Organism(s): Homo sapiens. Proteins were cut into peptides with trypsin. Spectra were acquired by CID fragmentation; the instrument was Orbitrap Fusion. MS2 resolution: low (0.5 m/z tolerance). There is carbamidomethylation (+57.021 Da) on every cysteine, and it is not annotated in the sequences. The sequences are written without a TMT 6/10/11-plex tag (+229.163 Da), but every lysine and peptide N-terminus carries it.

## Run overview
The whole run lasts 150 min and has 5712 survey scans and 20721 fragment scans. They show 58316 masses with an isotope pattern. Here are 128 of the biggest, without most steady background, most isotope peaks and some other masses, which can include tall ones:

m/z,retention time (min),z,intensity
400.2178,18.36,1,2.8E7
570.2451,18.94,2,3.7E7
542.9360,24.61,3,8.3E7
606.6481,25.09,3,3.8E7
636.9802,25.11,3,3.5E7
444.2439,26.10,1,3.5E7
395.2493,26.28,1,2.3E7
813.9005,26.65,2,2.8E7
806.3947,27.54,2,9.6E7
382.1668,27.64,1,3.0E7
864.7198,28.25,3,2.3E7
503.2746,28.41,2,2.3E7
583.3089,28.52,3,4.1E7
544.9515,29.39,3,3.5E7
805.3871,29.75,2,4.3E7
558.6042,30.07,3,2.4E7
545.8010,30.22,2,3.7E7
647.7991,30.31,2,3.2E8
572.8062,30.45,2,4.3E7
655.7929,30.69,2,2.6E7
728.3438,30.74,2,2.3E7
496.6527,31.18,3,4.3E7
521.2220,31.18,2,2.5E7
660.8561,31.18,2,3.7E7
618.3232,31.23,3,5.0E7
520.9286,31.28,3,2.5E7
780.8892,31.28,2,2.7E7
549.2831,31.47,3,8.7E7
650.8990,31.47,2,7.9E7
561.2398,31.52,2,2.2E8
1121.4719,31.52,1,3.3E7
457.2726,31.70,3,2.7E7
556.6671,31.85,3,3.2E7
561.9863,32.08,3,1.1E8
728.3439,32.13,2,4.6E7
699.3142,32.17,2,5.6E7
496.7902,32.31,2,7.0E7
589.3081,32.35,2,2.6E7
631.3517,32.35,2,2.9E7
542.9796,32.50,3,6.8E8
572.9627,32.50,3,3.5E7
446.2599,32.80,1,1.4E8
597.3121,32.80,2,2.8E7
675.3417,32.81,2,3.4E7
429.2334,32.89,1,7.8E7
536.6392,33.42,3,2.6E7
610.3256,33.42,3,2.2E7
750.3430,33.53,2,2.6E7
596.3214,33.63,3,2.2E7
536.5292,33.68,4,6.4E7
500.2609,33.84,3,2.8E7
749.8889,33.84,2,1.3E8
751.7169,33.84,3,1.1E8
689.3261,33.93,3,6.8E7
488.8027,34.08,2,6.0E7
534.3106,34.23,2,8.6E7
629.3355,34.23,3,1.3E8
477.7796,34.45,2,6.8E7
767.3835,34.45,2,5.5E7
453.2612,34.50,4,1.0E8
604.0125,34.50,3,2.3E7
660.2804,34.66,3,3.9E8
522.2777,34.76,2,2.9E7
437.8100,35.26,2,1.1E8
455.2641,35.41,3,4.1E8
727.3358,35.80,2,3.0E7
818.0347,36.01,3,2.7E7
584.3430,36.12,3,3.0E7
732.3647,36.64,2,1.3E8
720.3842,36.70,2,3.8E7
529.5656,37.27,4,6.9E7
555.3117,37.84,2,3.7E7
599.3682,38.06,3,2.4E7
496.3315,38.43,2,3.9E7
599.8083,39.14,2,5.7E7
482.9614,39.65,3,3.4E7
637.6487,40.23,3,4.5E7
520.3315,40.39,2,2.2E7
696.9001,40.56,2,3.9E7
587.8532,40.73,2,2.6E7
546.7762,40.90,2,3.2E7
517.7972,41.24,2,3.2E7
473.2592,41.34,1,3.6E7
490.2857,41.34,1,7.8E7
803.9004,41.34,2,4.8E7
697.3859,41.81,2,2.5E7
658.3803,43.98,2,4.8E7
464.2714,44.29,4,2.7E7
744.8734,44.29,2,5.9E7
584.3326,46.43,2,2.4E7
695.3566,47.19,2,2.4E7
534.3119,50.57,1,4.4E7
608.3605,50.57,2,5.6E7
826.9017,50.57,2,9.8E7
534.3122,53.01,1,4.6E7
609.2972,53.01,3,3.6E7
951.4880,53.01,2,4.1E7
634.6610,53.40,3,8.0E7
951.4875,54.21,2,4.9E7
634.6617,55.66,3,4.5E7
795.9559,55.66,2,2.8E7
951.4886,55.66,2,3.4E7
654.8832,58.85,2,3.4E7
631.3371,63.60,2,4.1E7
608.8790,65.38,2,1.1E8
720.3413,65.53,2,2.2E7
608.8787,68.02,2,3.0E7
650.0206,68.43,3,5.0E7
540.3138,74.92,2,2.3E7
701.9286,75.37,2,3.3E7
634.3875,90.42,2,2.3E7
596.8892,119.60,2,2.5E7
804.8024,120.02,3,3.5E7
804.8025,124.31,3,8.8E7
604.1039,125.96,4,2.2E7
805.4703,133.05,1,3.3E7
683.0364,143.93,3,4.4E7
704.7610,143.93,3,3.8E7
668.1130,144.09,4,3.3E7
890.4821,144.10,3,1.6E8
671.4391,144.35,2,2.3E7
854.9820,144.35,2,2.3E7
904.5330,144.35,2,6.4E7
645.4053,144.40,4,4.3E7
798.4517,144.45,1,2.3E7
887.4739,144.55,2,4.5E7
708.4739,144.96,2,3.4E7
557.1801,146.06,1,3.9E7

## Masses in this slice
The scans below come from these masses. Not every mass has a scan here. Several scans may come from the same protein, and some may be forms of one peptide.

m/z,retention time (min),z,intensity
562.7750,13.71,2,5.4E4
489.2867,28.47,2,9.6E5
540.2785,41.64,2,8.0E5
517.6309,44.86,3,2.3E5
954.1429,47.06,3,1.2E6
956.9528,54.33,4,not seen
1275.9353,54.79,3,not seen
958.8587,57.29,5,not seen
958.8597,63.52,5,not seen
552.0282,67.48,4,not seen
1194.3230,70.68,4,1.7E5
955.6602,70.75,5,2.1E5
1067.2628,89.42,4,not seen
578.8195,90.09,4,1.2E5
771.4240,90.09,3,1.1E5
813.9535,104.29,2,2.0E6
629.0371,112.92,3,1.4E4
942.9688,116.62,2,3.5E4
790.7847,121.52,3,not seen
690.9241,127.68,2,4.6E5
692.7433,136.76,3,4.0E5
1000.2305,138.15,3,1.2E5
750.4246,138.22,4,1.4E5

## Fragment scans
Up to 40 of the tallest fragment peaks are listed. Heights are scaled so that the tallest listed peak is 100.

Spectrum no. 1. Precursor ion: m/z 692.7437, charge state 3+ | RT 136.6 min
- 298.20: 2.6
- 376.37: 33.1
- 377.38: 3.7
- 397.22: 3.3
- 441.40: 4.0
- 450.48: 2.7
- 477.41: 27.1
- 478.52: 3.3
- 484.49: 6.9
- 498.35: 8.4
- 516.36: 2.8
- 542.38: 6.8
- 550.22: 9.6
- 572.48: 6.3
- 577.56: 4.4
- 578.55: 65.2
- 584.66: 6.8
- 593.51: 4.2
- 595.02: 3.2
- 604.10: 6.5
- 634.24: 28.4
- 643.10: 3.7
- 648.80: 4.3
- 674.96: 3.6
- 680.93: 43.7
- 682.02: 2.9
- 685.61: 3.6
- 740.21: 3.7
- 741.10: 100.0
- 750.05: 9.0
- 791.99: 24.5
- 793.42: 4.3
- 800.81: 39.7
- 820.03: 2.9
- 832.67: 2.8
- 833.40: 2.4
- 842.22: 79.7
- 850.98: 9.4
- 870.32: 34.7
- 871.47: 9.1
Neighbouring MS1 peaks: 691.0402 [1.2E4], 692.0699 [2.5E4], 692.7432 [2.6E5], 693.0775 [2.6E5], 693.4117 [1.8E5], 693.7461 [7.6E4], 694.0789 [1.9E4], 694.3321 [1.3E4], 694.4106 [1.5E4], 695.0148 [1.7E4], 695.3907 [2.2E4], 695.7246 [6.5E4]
Sequences that fit:
- QTIIGQPMSVTITTK, probability 0.99
From: Tripartite motif-containing protein 2 (TRIM2, Q9C040)
Peak annotations:
- 298.20: 2.6 "?"
- 376.37: 33.1 "y1"
- 377.38: 3.7 "y1 isotope"
- 397.22: 3.3 "?"
- 441.40: 4.0 "b2-18"
- 450.48: 2.7 "?"
- 477.41: 27.1 "y2"
- 478.52: 3.3 "y2 isotope"
- 484.49: 6.9 "b7(2+)"
- 498.35: 8.4 "?"
- 516.36: 2.8 "?"
- 542.38: 6.8 "?"
- 550.22: 9.6 "b8(2+)"
- 572.48: 6.3 "b3"
- 577.56: 4.4 "?"
- 578.55: 65.2 "y3"
- 584.66: 6.8 "?"
- 593.51: 4.2 "b9(2+)"
- 595.02: 3.2 "?"
- 604.10: 6.5 "y9(2+)"
- 634.24: 28.4 "?"
- 643.10: 3.7 "b10(2+)"
- 648.80: 4.3 "?"
- 674.96: 3.6 "?"
- 680.93: 43.7 "?"
- 682.02: 2.9 "?"
- 685.61: 3.6 "b4"
- 740.21: 3.7 "?"
- 741.10: 100.0 "b12-18(2+)"
- 750.05: 9.0 "b12(2+)"
- 791.99: 24.5 "?"
- 793.42: 4.3 "?"
- 800.81: 39.7 "b13(2+)"
- 820.03: 2.9 "?"
- 832.67: 2.8 "?"
- 833.40: 2.4 "?"
- 842.22: 79.7 "b14-18(2+)"
- 850.98: 9.4 "b14(2+) or y14-18(2+)"
- 870.32: 34.7 "?"
- 871.47: 9.1 "?"

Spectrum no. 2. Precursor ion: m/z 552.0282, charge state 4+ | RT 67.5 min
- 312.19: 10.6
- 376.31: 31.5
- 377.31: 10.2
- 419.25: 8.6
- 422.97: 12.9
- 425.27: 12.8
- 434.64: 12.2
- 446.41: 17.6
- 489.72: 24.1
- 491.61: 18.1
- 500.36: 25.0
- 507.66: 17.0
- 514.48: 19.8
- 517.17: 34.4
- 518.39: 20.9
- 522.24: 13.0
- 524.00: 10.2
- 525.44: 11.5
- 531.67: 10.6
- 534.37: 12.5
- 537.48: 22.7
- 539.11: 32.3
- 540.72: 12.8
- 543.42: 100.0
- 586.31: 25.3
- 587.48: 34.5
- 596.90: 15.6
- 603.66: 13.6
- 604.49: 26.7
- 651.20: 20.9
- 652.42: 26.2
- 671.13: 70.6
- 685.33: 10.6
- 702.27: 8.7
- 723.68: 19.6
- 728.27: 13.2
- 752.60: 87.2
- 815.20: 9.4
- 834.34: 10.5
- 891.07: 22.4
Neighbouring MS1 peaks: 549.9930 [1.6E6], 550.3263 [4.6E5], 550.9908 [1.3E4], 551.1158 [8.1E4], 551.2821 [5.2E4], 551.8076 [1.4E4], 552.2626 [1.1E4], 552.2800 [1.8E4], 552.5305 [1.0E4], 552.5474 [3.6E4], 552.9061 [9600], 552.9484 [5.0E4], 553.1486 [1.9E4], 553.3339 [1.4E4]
Sequences that fit:
- TDVSTEHPPFYYNIHR, probability 0.99
From: tRNA (guanine(27)-N(2))-dimethyltransferase (TRMT1L, Q7Z2T5)
Peak annotations:
- 312.19: 10.6 "y2"
- 376.31: 31.5 "?"
- 377.31: 10.2 "?"
- 419.25: 8.6 "?"
- 422.97: 12.9 "?"
- 425.27: 12.8 "y3"
- 434.64: 12.2 "?"
- 446.41: 17.6 "b2"
- 489.72: 24.1 "?"
- 491.61: 18.1 "?"
- 500.36: 25.0 "b7(2+)"
- 507.66: 17.0 "?"
- 514.48: 19.8 "?"
- 517.17: 34.4 "a3"
- 518.39: 20.9 "?"
- 522.24: 13.0 "y4-17"
- 524.00: 10.2 "?"
- 525.44: 11.5 "y12(3+)"
- 531.67: 10.6 "?"
- 534.37: 12.5 "?"
- 537.48: 22.7 "?"
- 539.11: 32.3 "y4"
- 540.72: 12.8 "?"
- 543.42: 100.0 "?"
- 586.31: 25.3 "?"
- 587.48: 34.5 "y14(3+)"
- 596.90: 15.6 "?"
- 603.66: 13.6 "y9(2+)"
- 604.49: 26.7 "?"
- 651.20: 20.9 "?"
- 652.42: 26.2 "?"
- 671.13: 70.6 "b10(2+)"
- 685.33: 10.6 "y5-17"
- 702.27: 8.7 "y5"
- 723.68: 19.6 "?"
- 728.27: 13.2 "?"
- 752.60: 87.2 "b11(2+)"
- 815.20: 9.4 "?"
- 834.34: 10.5 "b12(2+) or a6"
- 891.07: 22.4 "b13(2+)"

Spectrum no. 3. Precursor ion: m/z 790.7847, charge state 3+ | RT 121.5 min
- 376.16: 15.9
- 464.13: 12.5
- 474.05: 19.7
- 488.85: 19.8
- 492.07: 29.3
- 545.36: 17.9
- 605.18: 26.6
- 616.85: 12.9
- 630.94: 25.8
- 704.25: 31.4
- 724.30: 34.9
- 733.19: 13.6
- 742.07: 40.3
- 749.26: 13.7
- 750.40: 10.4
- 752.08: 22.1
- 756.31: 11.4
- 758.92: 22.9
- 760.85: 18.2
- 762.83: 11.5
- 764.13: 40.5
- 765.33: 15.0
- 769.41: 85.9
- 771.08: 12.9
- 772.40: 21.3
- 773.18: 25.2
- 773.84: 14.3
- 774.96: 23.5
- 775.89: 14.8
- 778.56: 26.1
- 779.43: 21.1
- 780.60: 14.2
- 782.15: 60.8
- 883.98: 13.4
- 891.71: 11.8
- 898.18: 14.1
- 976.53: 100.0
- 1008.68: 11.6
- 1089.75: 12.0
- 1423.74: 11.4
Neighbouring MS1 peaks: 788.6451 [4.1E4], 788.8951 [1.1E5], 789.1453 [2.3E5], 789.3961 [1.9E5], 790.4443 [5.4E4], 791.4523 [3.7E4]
Sequences that fit: none found

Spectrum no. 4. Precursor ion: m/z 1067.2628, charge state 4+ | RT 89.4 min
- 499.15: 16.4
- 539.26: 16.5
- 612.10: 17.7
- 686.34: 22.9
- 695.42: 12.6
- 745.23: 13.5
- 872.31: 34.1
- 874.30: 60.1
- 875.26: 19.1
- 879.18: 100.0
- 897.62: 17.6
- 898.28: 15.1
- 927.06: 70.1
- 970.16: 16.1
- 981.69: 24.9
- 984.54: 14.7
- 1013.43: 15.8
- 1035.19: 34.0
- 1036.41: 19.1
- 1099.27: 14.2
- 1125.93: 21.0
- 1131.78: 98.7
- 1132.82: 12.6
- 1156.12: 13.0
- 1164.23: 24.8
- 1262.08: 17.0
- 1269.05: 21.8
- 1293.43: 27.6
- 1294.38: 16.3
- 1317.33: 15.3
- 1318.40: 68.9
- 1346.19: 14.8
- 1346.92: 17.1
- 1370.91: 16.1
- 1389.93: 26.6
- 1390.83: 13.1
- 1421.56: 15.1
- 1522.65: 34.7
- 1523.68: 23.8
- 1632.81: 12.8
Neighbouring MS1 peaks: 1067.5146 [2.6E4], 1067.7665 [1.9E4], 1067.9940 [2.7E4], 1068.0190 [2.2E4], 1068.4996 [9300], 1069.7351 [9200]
Sequences that fit:
- EVSEAEPGGGSSGDSGPPEESGQEMMEEKEEIRK, probability 0.90
From: Eukaryotic peptide chain release factor GTP-binding subunit ERF3B (GSPT2, Q8IYD1)
Peak annotations:
- 499.15: 16.4 "?"
- 539.26: 16.5 "?"
- 612.10: 17.7 "?"
- 686.34: 22.9 "?"
- 695.42: 12.6 "y7(2+)"
- 745.23: 13.5 "b5 or b14(2+)"
- 872.31: 34.1 "?"
- 874.30: 60.1 "b6"
- 875.26: 19.1 "b6 isotope"
- 879.18: 100.0 "y18(3+)"
- 897.62: 17.6 "?"
- 898.28: 15.1 "?"
- 927.06: 70.1 "y20(3+)"
- 970.16: 16.1 "?"
- 981.69: 24.9 "?"
- 984.54: 14.7 "y22(3+)"
- 1013.43: 15.8 "y23(3+)"
- 1035.19: 34.0 "?"
- 1036.41: 19.1 "?"
- 1099.27: 14.2 "y27(3+)"
- 1125.93: 21.0 "?"
- 1131.78: 98.7 "y28(3+)"
- 1132.82: 12.6 "?"
- 1156.12: 13.0 "y15(2+)"
- 1164.23: 24.8 "?"
- 1262.08: 17.0 "?"
- 1269.05: 21.8 "y17(2+)"
- 1293.43: 27.6 "?"
- 1294.38: 16.3 "?"
- 1317.33: 15.3 "?"
- 1318.40: 68.9 "?"
- 1346.19: 14.8 "y19(2+)"
- 1346.92: 17.1 "?"
- 1370.91: 16.1 "?"
- 1389.93: 26.6 "y7 or y20(2+)"
- 1390.83: 13.1 "?"
- 1421.56: 15.1 "?"
- 1522.65: 34.7 "?"
- 1523.68: 23.8 "?"
- 1632.81: 12.8 "b16"

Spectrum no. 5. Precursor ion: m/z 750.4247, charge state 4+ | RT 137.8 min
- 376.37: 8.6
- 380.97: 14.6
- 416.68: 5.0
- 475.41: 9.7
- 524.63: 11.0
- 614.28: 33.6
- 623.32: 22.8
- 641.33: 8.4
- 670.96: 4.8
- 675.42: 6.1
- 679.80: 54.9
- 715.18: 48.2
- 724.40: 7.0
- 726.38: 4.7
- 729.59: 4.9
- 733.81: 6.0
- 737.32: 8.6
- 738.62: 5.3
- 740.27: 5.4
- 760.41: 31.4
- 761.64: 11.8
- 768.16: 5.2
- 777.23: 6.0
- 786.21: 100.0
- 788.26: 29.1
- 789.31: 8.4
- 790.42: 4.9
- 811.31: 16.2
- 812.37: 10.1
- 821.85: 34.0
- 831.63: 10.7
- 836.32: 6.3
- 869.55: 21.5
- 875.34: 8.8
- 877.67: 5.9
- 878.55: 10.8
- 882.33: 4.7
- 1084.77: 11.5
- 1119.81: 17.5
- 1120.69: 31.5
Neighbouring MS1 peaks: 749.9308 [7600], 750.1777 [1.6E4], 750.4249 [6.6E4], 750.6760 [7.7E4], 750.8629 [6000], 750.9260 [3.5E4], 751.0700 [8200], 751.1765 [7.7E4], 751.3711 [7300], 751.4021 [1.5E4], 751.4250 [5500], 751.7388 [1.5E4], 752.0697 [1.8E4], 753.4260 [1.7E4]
Sequences that fit:
- DMAQLPETEIAPAKDVAPSTVK, probability 0.90
From: Microtubule-associated protein 4 (MAP4, P27816)
Peak annotations:
- 376.37: 8.6 "y1"
- 380.97: 14.6 "y5(2+)"
- 416.68: 5.0 "?"
- 475.41: 9.7 "y2"
- 524.63: 11.0 "y11(3+)"
- 614.28: 33.6 "?"
- 623.32: 22.8 "?"
- 641.33: 8.4 "?"
- 670.96: 4.8 "?"
- 675.42: 6.1 "b4"
- 679.80: 54.9 "?"
- 715.18: 48.2 "b11(2+)"
- 724.40: 7.0 "?"
- 726.38: 4.7 "?"
- 729.59: 4.9 "?"
- 733.81: 6.0 "?"
- 737.32: 8.6 "?"
- 738.62: 5.3 "?"
- 740.27: 5.4 "?"
- 760.41: 31.4 "y5"
- 761.64: 11.8 "?"
- 768.16: 5.2 "?"
- 777.23: 6.0 "y11-18(2+)"
- 786.21: 100.0 "y11(2+)"
- 788.26: 29.1 "b5"
- 789.31: 8.4 "b5 isotope"
- 790.42: 4.9 "?"
- 811.31: 16.2 "?"
- 812.37: 10.1 "?"
- 821.85: 34.0 "y12(2+)"
- 831.63: 10.7 "y6"
- 836.32: 6.3 "?"
- 869.55: 21.5 "?"
- 875.34: 8.8 "?"
- 877.67: 5.9 "?"
- 878.55: 10.8 "?"
- 882.33: 4.7 "?"
- 1084.77: 11.5 "b16(2+)"
- 1119.81: 17.5 "?"
- 1120.69: 31.5 "?"

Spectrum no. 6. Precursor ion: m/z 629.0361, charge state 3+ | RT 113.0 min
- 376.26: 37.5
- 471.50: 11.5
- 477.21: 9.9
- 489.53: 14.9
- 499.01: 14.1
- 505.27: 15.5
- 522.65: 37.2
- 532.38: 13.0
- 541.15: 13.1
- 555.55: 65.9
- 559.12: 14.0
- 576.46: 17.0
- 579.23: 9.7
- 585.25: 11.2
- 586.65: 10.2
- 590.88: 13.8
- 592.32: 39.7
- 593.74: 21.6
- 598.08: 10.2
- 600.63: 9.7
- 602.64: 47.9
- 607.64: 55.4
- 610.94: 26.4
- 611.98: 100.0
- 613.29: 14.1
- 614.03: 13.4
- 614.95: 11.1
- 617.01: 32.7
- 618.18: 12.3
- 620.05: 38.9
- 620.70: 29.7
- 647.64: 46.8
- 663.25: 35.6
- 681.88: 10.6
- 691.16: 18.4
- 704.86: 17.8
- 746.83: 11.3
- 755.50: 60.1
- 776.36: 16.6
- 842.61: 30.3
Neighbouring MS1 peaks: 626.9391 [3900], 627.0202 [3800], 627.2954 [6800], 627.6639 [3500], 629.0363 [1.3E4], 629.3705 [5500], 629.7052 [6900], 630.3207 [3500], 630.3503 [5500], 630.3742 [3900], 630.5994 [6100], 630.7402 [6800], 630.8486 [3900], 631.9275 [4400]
Sequences that fit:
- AFHGISPGLLASEK, probability 0.99
From: Zinc finger and BTB domain-containing protein 4 (ZBTB4, Q9P1Z0)
Peak annotations:
- 376.26: 37.5 "y1"
- 471.50: 11.5 "?"
- 477.21: 9.9 "?"
- 489.53: 14.9 "?"
- 499.01: 14.1 "b8(2+)"
- 505.27: 15.5 "y2"
- 522.65: 37.2 "y8(2+)"
- 532.38: 13.0 "?"
- 541.15: 13.1 "?"
- 555.55: 65.9 "b9(2+)"
- 559.12: 14.0 "?"
- 576.46: 17.0 "?"
- 579.23: 9.7 "?"
- 585.25: 11.2 "b3"
- 586.65: 10.2 "?"
- 590.88: 13.8 "?"
- 592.32: 39.7 "y3"
- 593.74: 21.6 "?"
- 598.08: 10.2 "?"
- 600.63: 9.7 "?"
- 602.64: 47.9 "?"
- 607.64: 55.4 "?"
- 610.94: 26.4 "?"
- 611.98: 100.0 "b10(2+)"
- 613.29: 14.1 "?"
- 614.03: 13.4 "?"
- 614.95: 11.1 "?"
- 617.01: 32.7 "?"
- 618.18: 12.3 "?"
- 620.05: 38.9 "?"
- 620.70: 29.7 "?"
- 647.64: 46.8 "b11(2+)"
- 663.25: 35.6 "y4"
- 681.88: 10.6 "?"
- 691.16: 18.4 "b12(2+)"
- 704.86: 17.8 "?"
- 746.83: 11.3 "?"
- 755.50: 60.1 "b5 or b13(2+)"
- 776.36: 16.6 "y5"
- 842.61: 30.3 "b6"

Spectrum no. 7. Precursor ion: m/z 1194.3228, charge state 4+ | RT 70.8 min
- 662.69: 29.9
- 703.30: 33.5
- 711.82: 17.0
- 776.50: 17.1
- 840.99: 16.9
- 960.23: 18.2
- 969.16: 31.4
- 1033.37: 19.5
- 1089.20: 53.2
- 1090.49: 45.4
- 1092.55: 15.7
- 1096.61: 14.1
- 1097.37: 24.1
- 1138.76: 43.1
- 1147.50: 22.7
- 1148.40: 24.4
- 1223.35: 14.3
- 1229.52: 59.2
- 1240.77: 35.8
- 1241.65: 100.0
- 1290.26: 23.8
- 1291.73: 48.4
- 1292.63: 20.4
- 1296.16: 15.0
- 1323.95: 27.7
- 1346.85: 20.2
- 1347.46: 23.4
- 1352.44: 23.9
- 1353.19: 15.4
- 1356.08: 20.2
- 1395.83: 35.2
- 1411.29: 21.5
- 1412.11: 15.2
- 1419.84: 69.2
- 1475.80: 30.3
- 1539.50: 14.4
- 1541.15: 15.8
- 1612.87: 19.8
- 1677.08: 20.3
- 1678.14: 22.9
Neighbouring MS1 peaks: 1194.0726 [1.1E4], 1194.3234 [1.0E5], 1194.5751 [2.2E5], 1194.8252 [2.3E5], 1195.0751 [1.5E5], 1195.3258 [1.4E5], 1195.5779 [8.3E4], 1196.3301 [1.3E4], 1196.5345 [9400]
Sequences that fit:
- MQVDQEEPHVEEQQQQTPAENKAESEEMETSQAGSK, probability 0.90
From: Heat shock 70 kDa protein 4 (HSPA4, P34932)
Peak annotations:
- 662.69: 29.9 "b9(2+)"
- 703.30: 33.5 "b4"
- 711.82: 17.0 "b10(2+)"
- 776.50: 17.1 "b11(2+)"
- 840.99: 16.9 "b12(2+)"
- 960.23: 18.2 "?"
- 969.16: 31.4 "b14(2+)"
- 1033.37: 19.5 "b15(2+)"
- 1089.20: 53.2 "?"
- 1090.49: 45.4 "?"
- 1092.55: 15.7 "y16(2+)"
- 1096.61: 14.1 "?"
- 1097.37: 24.1 "b16(2+)"
- 1138.76: 43.1 "?"
- 1147.50: 22.7 "b17(2+)"
- 1148.40: 24.4 "?"
- 1223.35: 14.3 "?"
- 1229.52: 59.2 "y29(3+)"
- 1240.77: 35.8 "y19(2+)"
- 1241.65: 100.0 "?"
- 1290.26: 23.8 "b29(3+)"
- 1291.73: 48.4 "y20(2+)"
- 1292.63: 20.4 "?"
- 1296.16: 15.0 "b20(2+)"
- 1323.95: 27.7 "?"
- 1346.85: 20.2 "?"
- 1347.46: 23.4 "?"
- 1352.44: 23.9 "?"
- 1353.19: 15.4 "b21(2+)"
- 1356.08: 20.2 "y21(2+)"
- 1395.83: 35.2 "?"
- 1411.29: 21.5 "?"
- 1412.11: 15.2 "?"
- 1419.84: 69.2 "y22(2+)"
- 1475.80: 30.3 "?"
- 1539.50: 14.4 "?"
- 1541.15: 15.8 "?"
- 1612.87: 19.8 "?"
- 1677.08: 20.3 "y26(2+)"
- 1678.14: 22.9 "?"

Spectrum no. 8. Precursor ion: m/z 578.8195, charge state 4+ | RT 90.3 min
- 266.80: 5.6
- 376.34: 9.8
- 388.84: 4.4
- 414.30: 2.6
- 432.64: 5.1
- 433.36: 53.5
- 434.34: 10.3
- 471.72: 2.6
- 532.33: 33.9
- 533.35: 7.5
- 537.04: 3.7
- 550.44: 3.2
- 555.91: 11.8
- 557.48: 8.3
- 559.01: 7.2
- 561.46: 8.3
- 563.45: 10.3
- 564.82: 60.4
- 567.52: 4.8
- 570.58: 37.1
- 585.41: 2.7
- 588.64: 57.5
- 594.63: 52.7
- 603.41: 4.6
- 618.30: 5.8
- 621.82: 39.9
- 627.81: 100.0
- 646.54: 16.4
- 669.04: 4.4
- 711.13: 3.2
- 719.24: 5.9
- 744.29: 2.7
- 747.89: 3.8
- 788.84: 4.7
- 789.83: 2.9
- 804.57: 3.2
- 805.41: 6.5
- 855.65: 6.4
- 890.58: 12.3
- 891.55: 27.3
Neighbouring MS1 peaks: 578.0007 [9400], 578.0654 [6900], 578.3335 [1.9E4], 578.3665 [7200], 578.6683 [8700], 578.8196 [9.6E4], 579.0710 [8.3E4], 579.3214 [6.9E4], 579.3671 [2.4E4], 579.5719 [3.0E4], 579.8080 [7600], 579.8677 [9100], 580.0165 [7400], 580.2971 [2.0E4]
Sequences that fit:
- QRFDHIFYTGNTAVGK, probability 0.99
From: Aldehyde dehydrogenase family 3 member A2 (ALDH3A2, P51648)
Peak annotations:
- 266.80: 5.6 "y3(2+)"
- 376.34: 9.8 "y1"
- 388.84: 4.4 "b4(2+)"
- 414.30: 2.6 "?"
- 432.64: 5.1 "?"
- 433.36: 53.5 "y2"
- 434.34: 10.3 "y2 isotope"
- 471.72: 2.6 "?"
- 532.33: 33.9 "y3"
- 533.35: 7.5 "y3 isotope"
- 537.04: 3.7 "?"
- 550.44: 3.2 "?"
- 555.91: 11.8 "?"
- 557.48: 8.3 "?"
- 559.01: 7.2 "?"
- 561.46: 8.3 "y9-18(2+)"
- 563.45: 10.3 "?"
- 564.82: 60.4 "?"
- 567.52: 4.8 "?"
- 570.58: 37.1 "y9(2+)"
- 585.41: 2.7 "y4-18"
- 588.64: 57.5 "?"
- 594.63: 52.7 "b13(3+)"
- 603.41: 4.6 "y4"
- 618.30: 5.8 "?"
- 621.82: 39.9 "?"
- 627.81: 100.0 "b14(3+)"
- 646.54: 16.4 "b15(3+) or y15-18(3+)"
- 669.04: 4.4 "b8(2+)"
- 711.13: 3.2 "?"
- 719.24: 5.9 "?"
- 744.29: 2.7 "?"
- 747.89: 3.8 "b10(2+)"
- 788.84: 4.7 "?"
- 789.83: 2.9 "?"
- 804.57: 3.2 "?"
- 805.41: 6.5 "?"
- 855.65: 6.4 "b12(2+)"
- 890.58: 12.3 "?"
- 891.55: 27.3 "?"

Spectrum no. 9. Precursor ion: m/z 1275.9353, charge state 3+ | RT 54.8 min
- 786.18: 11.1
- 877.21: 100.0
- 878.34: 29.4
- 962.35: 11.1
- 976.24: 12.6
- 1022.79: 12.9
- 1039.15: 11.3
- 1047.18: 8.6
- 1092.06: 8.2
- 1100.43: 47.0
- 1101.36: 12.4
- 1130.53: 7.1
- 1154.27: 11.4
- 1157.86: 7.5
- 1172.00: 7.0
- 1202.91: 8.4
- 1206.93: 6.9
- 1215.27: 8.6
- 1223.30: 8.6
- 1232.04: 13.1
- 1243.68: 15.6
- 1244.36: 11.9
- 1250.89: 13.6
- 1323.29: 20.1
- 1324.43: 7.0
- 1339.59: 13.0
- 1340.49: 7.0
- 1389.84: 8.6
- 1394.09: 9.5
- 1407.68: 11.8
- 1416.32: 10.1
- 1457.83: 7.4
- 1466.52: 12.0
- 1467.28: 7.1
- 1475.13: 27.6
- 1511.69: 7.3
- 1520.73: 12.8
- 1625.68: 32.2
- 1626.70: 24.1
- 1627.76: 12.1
Sequences that fit:
- NAEQNGPVDGQGDNPGPQAAEQGTDTAVPSDSDK via the M+1 peak, probability 0.55
- NAEQNGPVDGQGDN[Deamidated]PGPQAAEQGTDTAVPSDSDK, probability 0.20
From: Heat shock 70 kDa protein 4 (HSPA4, P34932), if the peptide is right
Peak annotations (first sequence):
- 786.18: 11.1 "b5"
- 877.21: 100.0 "y6"
- 878.34: 29.4 "y6 isotope"
- 962.35: 11.1 "?"
- 976.24: 12.6 "y7"
- 1022.79: 12.9 "?"
- 1039.15: 11.3 "b8"
- 1047.18: 8.6 "y8"
- 1092.06: 8.2 "?"
- 1100.43: 47.0 "y20(2+)"
- 1101.36: 12.4 "?"
- 1130.53: 7.1 "y9-18"
- 1154.27: 11.4 "b9"
- 1157.86: 7.5 "y21(2+)"
- 1172.00: 7.0 "?"
- 1202.91: 8.4 "b22(2+)"
- 1206.93: 6.9 "?"
- 1215.27: 8.6 "y22(2+)"
- 1223.30: 8.6 "?"
- 1232.04: 13.1 "?"
- 1243.68: 15.6 "y23(2+)"
- 1244.36: 11.9 "?"
- 1250.89: 13.6 "?"
- 1323.29: 20.1 "?"
- 1324.43: 7.0 "?"
- 1339.59: 13.0 "b11 or b25(2+)"
- 1340.49: 7.0 "?"
- 1389.84: 8.6 "b26(2+)"
- 1394.09: 9.5 "y26(2+)"
- 1407.68: 11.8 "?"
- 1416.32: 10.1 "?"
- 1457.83: 7.4 "?"
- 1466.52: 12.0 "?"
- 1467.28: 7.1 "?"
- 1475.13: 27.6 "?"
- 1511.69: 7.3 "?"
- 1520.73: 12.8 "?"
- 1625.68: 32.2 "b14"
- 1626.70: 24.1 "b14 isotope"
- 1627.76: 12.1 "?"

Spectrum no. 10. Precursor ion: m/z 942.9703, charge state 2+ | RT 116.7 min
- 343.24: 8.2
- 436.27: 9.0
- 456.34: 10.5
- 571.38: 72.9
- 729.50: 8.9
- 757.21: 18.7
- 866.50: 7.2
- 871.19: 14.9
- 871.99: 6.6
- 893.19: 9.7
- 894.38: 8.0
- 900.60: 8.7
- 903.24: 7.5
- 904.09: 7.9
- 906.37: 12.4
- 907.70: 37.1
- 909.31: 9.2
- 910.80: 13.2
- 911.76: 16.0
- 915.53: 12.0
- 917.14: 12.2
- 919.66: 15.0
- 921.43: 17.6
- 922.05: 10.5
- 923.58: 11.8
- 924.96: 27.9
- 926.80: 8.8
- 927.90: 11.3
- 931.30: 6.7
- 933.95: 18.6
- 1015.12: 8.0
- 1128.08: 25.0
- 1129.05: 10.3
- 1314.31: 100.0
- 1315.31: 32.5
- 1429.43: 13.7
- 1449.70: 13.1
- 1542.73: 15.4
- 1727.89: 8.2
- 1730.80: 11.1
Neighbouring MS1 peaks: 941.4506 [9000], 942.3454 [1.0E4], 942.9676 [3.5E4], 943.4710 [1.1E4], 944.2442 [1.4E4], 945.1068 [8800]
Sequences that fit:
- LLDGEGGGSSFAEFGGR, probability 0.90
From: Keratin, type I cytoskeletal 24 (KRT24, Q2M2I5) (or a close relative), a common contaminant
Peak annotations:
- 343.24: 8.2 "b1"
- 436.27: 9.0 "y4"
- 456.34: 10.5 "b2"
- 571.38: 72.9 "b3"
- 729.50: 8.9 "?"
- 757.21: 18.7 "b5"
- 866.50: 7.2 "?"
- 871.19: 14.9 "b7"
- 871.99: 6.6 "?"
- 893.19: 9.7 "?"
- 894.38: 8.0 "?"
- 900.60: 8.7 "?"
- 903.24: 7.5 "?"
- 904.09: 7.9 "?"
- 906.37: 12.4 "?"
- 907.70: 37.1 "?"
- 909.31: 9.2 "?"
- 910.80: 13.2 "?"
- 911.76: 16.0 "?"
- 915.53: 12.0 "?"
- 917.14: 12.2 "?"
- 919.66: 15.0 "?"
- 921.43: 17.6 "?"
- 922.05: 10.5 "?"
- 923.58: 11.8 "?"
- 924.96: 27.9 "?"
- 926.80: 8.8 "?"
- 927.90: 11.3 "?"
- 931.30: 6.7 "?"
- 933.95: 18.6 "precursor-18(2+)"
- 1015.12: 8.0 "b9"
- 1128.08: 25.0 "y12"
- 1129.05: 10.3 "y12 isotope"
- 1314.31: 100.0 "y14"
- 1315.31: 32.5 "y14 isotope"
- 1429.43: 13.7 "y15"
- 1449.70: 13.1 "b13"
- 1542.73: 15.4 "y16"
- 1727.89: 8.2 "?"
- 1730.80: 11.1 "?"

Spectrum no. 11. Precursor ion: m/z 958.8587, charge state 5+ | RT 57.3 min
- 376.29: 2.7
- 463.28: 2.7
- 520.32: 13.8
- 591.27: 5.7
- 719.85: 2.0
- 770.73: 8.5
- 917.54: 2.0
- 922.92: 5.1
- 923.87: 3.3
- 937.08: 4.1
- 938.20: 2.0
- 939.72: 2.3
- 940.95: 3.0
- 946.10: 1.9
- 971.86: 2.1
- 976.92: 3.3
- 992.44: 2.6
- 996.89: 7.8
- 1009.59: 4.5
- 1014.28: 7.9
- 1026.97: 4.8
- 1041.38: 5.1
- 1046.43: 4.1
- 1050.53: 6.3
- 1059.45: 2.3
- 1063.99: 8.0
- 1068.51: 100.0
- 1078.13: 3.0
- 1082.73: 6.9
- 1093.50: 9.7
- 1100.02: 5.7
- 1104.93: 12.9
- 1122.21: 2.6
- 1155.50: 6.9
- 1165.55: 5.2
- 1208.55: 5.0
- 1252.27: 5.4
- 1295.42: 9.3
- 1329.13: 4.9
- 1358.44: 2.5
Compared with scan 7, the neutral mass is about 16.00 Da heavier. Moved by the same mass, divided by the ion's charge: scan 7's b10(2+) to 719.85, b14(2+) to 976.92, b16(2+) to 1104.93, b17(2+) to 1155.50.
Sequences that fit:
- M[Oxidation]QVDQEEPHVEEQQQQTPAENKAESEEMETSQAGSK, probability 0.95
From: Heat shock 70 kDa protein 4 (HSPA4, P34932)
Peak annotations:
- 376.29: 2.7 "y1"
- 463.28: 2.7 "y2"
- 520.32: 13.8 "y3"
- 591.27: 5.7 "y4"
- 719.85: 2.0 "b10(2+)"
- 770.73: 8.5 "?"
- 917.54: 2.0 "?"
- 922.92: 5.1 "?"
- 923.87: 3.3 "?"
- 937.08: 4.1 "?"
- 938.20: 2.0 "?"
- 939.72: 2.3 "?"
- 940.95: 3.0 "?"
- 946.10: 1.9 "?"
- 971.86: 2.1 "?"
- 976.92: 3.3 "b14(2+)"
- 992.44: 2.6 "?"
- 996.89: 7.8 "?"
- 1009.59: 4.5 "?"
- 1014.28: 7.9 "?"
- 1026.97: 4.8 "?"
- 1041.38: 5.1 "?"
- 1046.43: 4.1 "?"
- 1050.53: 6.3 "?"
- 1059.45: 2.3 "?"
- 1063.99: 8.0 "?"
- 1068.51: 100.0 "?"
- 1078.13: 3.0 "?"
- 1082.73: 6.9 "?"
- 1093.50: 9.7 "b24(3+)"
- 1100.02: 5.7 "?"
- 1104.93: 12.9 "b16(2+)"
- 1122.21: 2.6 "?"
- 1155.50: 6.9 "b17(2+)"
- 1165.55: 5.2 "?"
- 1208.55: 5.0 "?"
- 1252.27: 5.4 "?"
- 1295.42: 9.3 "b29(3+) or b20-18(2+)"
- 1329.13: 4.9 "?"
- 1358.44: 2.5 "?"

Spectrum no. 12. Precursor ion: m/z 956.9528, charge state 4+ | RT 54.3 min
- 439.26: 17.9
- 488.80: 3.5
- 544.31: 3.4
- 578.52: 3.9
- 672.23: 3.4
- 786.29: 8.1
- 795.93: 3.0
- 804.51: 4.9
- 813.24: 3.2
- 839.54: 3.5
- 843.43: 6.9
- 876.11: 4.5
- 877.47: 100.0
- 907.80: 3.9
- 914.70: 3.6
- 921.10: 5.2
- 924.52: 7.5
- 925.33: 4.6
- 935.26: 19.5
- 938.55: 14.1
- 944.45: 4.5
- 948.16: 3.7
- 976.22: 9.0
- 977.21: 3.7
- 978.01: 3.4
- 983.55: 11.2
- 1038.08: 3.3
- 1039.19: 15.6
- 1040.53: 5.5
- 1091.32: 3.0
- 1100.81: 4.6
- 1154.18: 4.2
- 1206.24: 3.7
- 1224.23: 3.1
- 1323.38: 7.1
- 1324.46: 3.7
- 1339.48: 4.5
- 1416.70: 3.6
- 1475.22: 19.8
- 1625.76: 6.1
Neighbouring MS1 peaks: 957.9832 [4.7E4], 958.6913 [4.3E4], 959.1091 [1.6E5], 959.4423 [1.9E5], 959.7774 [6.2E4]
Sequences that fit:
- NAEQNGPVDGQGDNPGPQAAEQGTDTAVPSDSDK, probability 0.90
From: Heat shock 70 kDa protein 4 (HSPA4, P34932)
Peak annotations:
- 439.26: 17.9 "y6(2+)"
- 488.80: 3.5 "y7(2+)"
- 544.31: 3.4 "b3"
- 578.52: 3.9 "?"
- 672.23: 3.4 "b4"
- 786.29: 8.1 "b5"
- 795.93: 3.0 "?"
- 804.51: 4.9 "?"
- 813.24: 3.2 "?"
- 839.54: 3.5 "?"
- 843.43: 6.9 "b6"
- 876.11: 4.5 "?"
- 877.47: 100.0 "y6"
- 907.80: 3.9 "?"
- 914.70: 3.6 "?"
- 921.10: 5.2 "?"
- 924.52: 7.5 "?"
- 925.33: 4.6 "?"
- 935.26: 19.5 "?"
- 938.55: 14.1 "b17(2+)"
- 944.45: 4.5 "?"
- 948.16: 3.7 "?"
- 976.22: 9.0 "y7"
- 977.21: 3.7 "y7 isotope"
- 978.01: 3.4 "?"
- 983.55: 11.2 "?"
- 1038.08: 3.3 "?"
- 1039.19: 15.6 "b8"
- 1040.53: 5.5 "?"
- 1091.32: 3.0 "?"
- 1100.81: 4.6 "?"
- 1154.18: 4.2 "?"
- 1206.24: 3.7 "?"
- 1224.23: 3.1 "?"
- 1323.38: 7.1 "?"
- 1324.46: 3.7 "?"
- 1339.48: 4.5 "b11"
- 1416.70: 3.6 "?"
- 1475.22: 19.8 "?"
- 1625.76: 6.1 "b14"

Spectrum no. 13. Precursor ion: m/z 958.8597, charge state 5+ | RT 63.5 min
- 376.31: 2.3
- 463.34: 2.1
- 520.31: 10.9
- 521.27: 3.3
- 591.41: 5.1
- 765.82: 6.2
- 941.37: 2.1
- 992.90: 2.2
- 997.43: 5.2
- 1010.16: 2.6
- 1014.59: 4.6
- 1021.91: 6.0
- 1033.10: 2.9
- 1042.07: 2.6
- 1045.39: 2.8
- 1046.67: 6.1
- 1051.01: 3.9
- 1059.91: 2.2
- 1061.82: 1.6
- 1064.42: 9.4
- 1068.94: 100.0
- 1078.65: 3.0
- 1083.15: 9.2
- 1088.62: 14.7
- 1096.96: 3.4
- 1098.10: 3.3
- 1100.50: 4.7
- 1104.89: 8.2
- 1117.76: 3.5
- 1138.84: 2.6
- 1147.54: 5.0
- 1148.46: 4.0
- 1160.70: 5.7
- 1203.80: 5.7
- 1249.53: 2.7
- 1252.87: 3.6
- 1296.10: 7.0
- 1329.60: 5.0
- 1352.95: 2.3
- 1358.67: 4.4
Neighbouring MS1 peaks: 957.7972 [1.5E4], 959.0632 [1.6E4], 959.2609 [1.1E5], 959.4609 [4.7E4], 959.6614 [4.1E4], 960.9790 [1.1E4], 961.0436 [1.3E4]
The same precursor as scan 11, but 6 min later. A modification may sit on another residue here, which would move the fragments between the two sites. Shared peaks include scan 11's y1, y2, y3 and y4.
Sequences that fit:
- MQVDQEEPHVEEQQQQTPAENKAESEEM[Oxidation]ETSQAGSK, probability 0.90
From: Heat shock 70 kDa protein 4 (HSPA4, P34932)
Peak annotations:
- 376.31: 2.3 "y1"
- 463.34: 2.1 "y2"
- 520.31: 10.9 "y3"
- 521.27: 3.3 "y3 isotope"
- 591.41: 5.1 "y4"
- 765.82: 6.2 "?"
- 941.37: 2.1 "?"
- 992.90: 2.2 "?"
- 997.43: 5.2 "?"
- 1010.16: 2.6 "?"
- 1014.59: 4.6 "?"
- 1021.91: 6.0 "?"
- 1033.10: 2.9 "b15(2+)"
- 1042.07: 2.6 "?"
- 1045.39: 2.8 "?"
- 1046.67: 6.1 "?"
- 1051.01: 3.9 "?"
- 1059.91: 2.2 "?"
- 1061.82: 1.6 "?"
- 1064.42: 9.4 "?"
- 1068.94: 100.0 "?"
- 1078.65: 3.0 "?"
- 1083.15: 9.2 "?"
- 1088.62: 14.7 "?"
- 1096.96: 3.4 "b16(2+)"
- 1098.10: 3.3 "?"
- 1100.50: 4.7 "y16(2+)"
- 1104.89: 8.2 "?"
- 1117.76: 3.5 "?"
- 1138.84: 2.6 "?"
- 1147.54: 5.0 "b17(2+)"
- 1148.46: 4.0 "?"
- 1160.70: 5.7 "?"
- 1203.80: 5.7 "?"
- 1249.53: 2.7 "?"
- 1252.87: 3.6 "?"
- 1296.10: 7.0 "b20(2+)"
- 1329.60: 5.0 "?"
- 1352.95: 2.3 "?"
- 1358.67: 4.4 "?"

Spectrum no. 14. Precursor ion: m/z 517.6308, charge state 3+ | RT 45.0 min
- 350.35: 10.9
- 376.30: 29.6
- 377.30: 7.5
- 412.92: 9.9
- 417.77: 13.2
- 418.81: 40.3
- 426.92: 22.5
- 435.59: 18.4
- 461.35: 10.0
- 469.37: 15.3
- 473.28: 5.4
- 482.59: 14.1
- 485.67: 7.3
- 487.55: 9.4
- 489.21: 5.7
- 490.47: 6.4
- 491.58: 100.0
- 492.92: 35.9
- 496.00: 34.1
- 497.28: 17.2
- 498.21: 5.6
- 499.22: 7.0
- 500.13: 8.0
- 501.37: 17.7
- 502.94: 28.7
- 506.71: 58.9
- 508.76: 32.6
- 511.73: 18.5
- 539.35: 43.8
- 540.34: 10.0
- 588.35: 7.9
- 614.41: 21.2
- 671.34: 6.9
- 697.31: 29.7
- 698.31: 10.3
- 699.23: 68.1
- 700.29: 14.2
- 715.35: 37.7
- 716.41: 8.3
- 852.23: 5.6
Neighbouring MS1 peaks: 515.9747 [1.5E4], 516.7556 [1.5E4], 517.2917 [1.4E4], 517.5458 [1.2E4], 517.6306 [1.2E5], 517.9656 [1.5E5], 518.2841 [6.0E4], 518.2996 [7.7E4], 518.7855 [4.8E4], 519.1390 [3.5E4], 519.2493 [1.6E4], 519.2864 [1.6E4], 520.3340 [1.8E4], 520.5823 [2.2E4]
Sequences that fit:
- GTLITHCYK, probability 0.99
From: HEAT repeat-containing protein 1 (HEATR1, Q9H583)
Peak annotations:
- 350.35: 10.9 "y3(2+)"
- 376.30: 29.6 "y1"
- 377.30: 7.5 "y1 isotope"
- 412.92: 9.9 "?"
- 417.77: 13.2 "b6-18(2+)"
- 418.81: 40.3 "y4(2+)"
- 426.92: 22.5 "b6(2+)"
- 435.59: 18.4 "?"
- 461.35: 10.0 "?"
- 469.37: 15.3 "y5(2+)"
- 473.28: 5.4 "a3"
- 482.59: 14.1 "?"
- 485.67: 7.3 "?"
- 487.55: 9.4 "?"
- 489.21: 5.7 "?"
- 490.47: 6.4 "?"
- 491.58: 100.0 "?"
- 492.92: 35.9 "?"
- 496.00: 34.1 "?"
- 497.28: 17.2 "?"
- 498.21: 5.6 "?"
- 499.22: 7.0 "?"
- 500.13: 8.0 "?"
- 501.37: 17.7 "b3"
- 502.94: 28.7 "?"
- 506.71: 58.9 "b7(2+)"
- 508.76: 32.6 "?"
- 511.73: 18.5 "precursor-18(3+)"
- 539.35: 43.8 "y2"
- 540.34: 10.0 "y2 isotope"
- 588.35: 7.9 "b8(2+)"
- 614.41: 21.2 "b4"
- 671.34: 6.9 "?"
- 697.31: 29.7 "?"
- 698.31: 10.3 "?"
- 699.23: 68.1 "y3"
- 700.29: 14.2 "y3 isotope"
- 715.35: 37.7 "b5"
- 716.41: 8.3 "b5 isotope"
- 852.23: 5.6 "?"

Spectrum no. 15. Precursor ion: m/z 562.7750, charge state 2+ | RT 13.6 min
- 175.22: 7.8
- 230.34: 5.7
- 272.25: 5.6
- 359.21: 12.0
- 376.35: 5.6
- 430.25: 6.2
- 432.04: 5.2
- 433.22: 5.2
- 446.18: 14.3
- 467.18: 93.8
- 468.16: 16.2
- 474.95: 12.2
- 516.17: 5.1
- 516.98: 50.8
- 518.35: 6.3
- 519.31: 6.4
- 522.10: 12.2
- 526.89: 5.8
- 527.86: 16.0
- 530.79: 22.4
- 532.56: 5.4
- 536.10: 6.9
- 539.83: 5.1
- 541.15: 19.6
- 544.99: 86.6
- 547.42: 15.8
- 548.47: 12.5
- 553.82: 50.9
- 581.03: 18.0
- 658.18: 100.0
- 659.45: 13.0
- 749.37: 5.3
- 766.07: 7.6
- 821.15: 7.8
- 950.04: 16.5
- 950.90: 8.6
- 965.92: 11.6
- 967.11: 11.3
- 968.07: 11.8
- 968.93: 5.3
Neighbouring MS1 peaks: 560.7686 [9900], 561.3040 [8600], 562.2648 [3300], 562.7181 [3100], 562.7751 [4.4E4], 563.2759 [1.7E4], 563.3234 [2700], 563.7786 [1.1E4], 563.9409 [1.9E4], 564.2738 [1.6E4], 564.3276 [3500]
Sequences that fit:
- ESPDYER, probability 0.90
From: Aldehyde dehydrogenase family 3 member A2 (ALDH3A2, P51648)
Peak annotations:
- 175.22: 7.8 "y1"
- 230.34: 5.7 "?"
- 272.25: 5.6 "?"
- 359.21: 12.0 "b1"
- 376.35: 5.6 "?"
- 430.25: 6.2 "?"
- 432.04: 5.2 "?"
- 433.22: 5.2 "?"
- 446.18: 14.3 "b2"
- 467.18: 93.8 "y3"
- 468.16: 16.2 "y3 isotope"
- 474.95: 12.2 "?"
- 516.17: 5.1 "?"
- 516.98: 50.8 "?"
- 518.35: 6.3 "?"
- 519.31: 6.4 "?"
- 522.10: 12.2 "?"
- 526.89: 5.8 "?"
- 527.86: 16.0 "?"
- 530.79: 22.4 "?"
- 532.56: 5.4 "?"
- 536.10: 6.9 "?"
- 539.83: 5.1 "?"
- 541.15: 19.6 "?"
- 544.99: 86.6 "?"
- 547.42: 15.8 "?"
- 548.47: 12.5 "?"
- 553.82: 50.9 "precursor-18(2+)"
- 581.03: 18.0 "?"
- 658.18: 100.0 "b4"
- 659.45: 13.0 "?"
- 749.37: 5.3 "y6-17"
- 766.07: 7.6 "?"
- 821.15: 7.8 "b5"
- 950.04: 16.5 "?"
- 950.90: 8.6 "?"
- 965.92: 11.6 "?"
- 967.11: 11.3 "?"
- 968.07: 11.8 "?"
- 968.93: 5.3 "?"

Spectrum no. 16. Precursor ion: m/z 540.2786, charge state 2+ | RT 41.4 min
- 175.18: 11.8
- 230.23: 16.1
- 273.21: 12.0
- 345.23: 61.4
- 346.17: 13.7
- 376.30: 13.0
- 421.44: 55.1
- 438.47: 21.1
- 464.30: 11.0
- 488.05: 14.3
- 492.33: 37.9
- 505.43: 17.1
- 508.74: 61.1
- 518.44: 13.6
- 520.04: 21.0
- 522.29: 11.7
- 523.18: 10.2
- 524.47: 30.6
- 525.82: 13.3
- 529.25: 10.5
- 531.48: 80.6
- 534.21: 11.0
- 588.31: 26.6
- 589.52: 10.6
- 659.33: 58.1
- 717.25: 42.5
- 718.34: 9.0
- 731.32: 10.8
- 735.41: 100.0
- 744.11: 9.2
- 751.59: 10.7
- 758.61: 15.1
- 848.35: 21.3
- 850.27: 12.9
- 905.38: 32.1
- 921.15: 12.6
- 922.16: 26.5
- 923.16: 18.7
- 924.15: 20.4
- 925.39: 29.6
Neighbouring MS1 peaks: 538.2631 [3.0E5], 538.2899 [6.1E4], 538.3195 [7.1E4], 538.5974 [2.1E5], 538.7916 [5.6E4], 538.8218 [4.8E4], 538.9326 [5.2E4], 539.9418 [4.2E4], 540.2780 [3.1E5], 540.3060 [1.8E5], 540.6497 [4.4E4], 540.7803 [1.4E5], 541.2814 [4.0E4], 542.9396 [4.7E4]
Sequences that fit:
- DFPQMGR, probability 0.99
From: Eukaryotic peptide chain release factor GTP-binding subunit ERF3B (GSPT2, Q8IYD1) (or a close relative)
Peak annotations:
- 175.18: 11.8 "y1"
- 230.23: 16.1 "?"
- 273.21: 12.0 "?"
- 345.23: 61.4 "b1"
- 346.17: 13.7 "?"
- 376.30: 13.0 "?"
- 421.44: 55.1 "?"
- 438.47: 21.1 "?"
- 464.30: 11.0 "a2"
- 488.05: 14.3 "?"
- 492.33: 37.9 "b2"
- 505.43: 17.1 "?"
- 508.74: 61.1 "?"
- 518.44: 13.6 "?"
- 520.04: 21.0 "?"
- 522.29: 11.7 "?"
- 523.18: 10.2 "?"
- 524.47: 30.6 "?"
- 525.82: 13.3 "?"
- 529.25: 10.5 "?"
- 531.48: 80.6 "precursor-18(2+)"
- 534.21: 11.0 "?"
- 588.31: 26.6 "y5"
- 589.52: 10.6 "?"
- 659.33: 58.1 "?"
- 717.25: 42.5 "b4"
- 718.34: 9.0 "?"
- 731.32: 10.8 "?"
- 735.41: 100.0 "y6"
- 744.11: 9.2 "?"
- 751.59: 10.7 "?"
- 758.61: 15.1 "?"
- 848.35: 21.3 "b5"
- 850.27: 12.9 "?"
- 905.38: 32.1 "b6"
- 921.15: 12.6 "?"
- 922.16: 26.5 "?"
- 923.16: 18.7 "?"
- 924.15: 20.4 "?"
- 925.39: 29.6 "?"

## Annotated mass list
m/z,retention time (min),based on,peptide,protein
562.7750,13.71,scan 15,ESPDYER,ALDH3A2
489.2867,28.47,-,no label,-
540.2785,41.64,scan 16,DFPQMGR,GSPT2 (or a close relative)
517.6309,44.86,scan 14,GTLITHCYK,HEATR1
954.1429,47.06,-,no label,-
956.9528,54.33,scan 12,NAEQNGPVDGQGDNPGPQAAEQGTDTAVPSDSDK,HSPA4
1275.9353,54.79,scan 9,NAEQNGPVDGQGDNPGPQAAEQGTDTAVPSDSDK via the M+1 peak (uncertain),"HSPA4, if the peptide is right"
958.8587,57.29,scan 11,M[Oxidation]QVDQEEPHVEEQQQQTPAENKAESEEMETSQAGSK,HSPA4
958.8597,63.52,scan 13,MQVDQEEPHVEEQQQQTPAENKAESEEM[Oxidation]ETSQAGSK,HSPA4
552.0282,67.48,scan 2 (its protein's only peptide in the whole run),TDVSTEHPPFYYNIHR,TRMT1L (rests on one peptide)
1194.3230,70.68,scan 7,MQVDQEEPHVEEQQQQTPAENKAESEEMETSQAGSK,HSPA4
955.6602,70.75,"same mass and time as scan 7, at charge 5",MQVDQEEPHVEEQQQQTPAENKAESEEMETSQAGSK,HSPA4
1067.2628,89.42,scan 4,EVSEAEPGGGSSGDSGPPEESGQEMMEEKEEIRK,GSPT2
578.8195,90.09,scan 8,QRFDHIFYTGNTAVGK,ALDH3A2
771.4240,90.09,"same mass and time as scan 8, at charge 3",QRFDHIFYTGNTAVGK,ALDH3A2
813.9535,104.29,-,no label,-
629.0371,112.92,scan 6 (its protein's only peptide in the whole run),AFHGISPGLLASEK,ZBTB4 (rests on one peptide)
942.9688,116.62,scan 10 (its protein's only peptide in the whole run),LLDGEGGGSSFAEFGGR,"KRT24 (or a close relative), a contaminant (rests on one peptide)"
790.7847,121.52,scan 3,no label,-
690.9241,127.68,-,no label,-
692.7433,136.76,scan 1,QTIIGQPMSVTITTK,TRIM2
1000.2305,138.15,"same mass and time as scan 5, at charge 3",DMAQLPETEIAPAKDVAPSTVK,MAP4
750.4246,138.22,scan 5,DMAQLPETEIAPAKDVAPSTVK,MAP4

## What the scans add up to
- Scans 4 and 16: 2 peptides of Eukaryotic peptide chain release factor GTP-binding subunit ERF3B (GSPT2, Q8IYD1). These scans cover residues 155-188 and 599-605 of its 628 residues. 1 of the peptides could also come from a close relative.
- Scans 7, 11, 12 and 13: 2 peptides of Heat shock 70 kDa protein 4 (HSPA4, P34932). These scans cover residues 522-557 and 799-832 of its 840 residues. Scan 9 may belong here too.
- Scans 8 and 15: 2 peptides of Aldehyde dehydrogenase family 3 member A2 (ALDH3A2, P51648). These scans cover residues 176-191 and 275-281 of its 485 residues.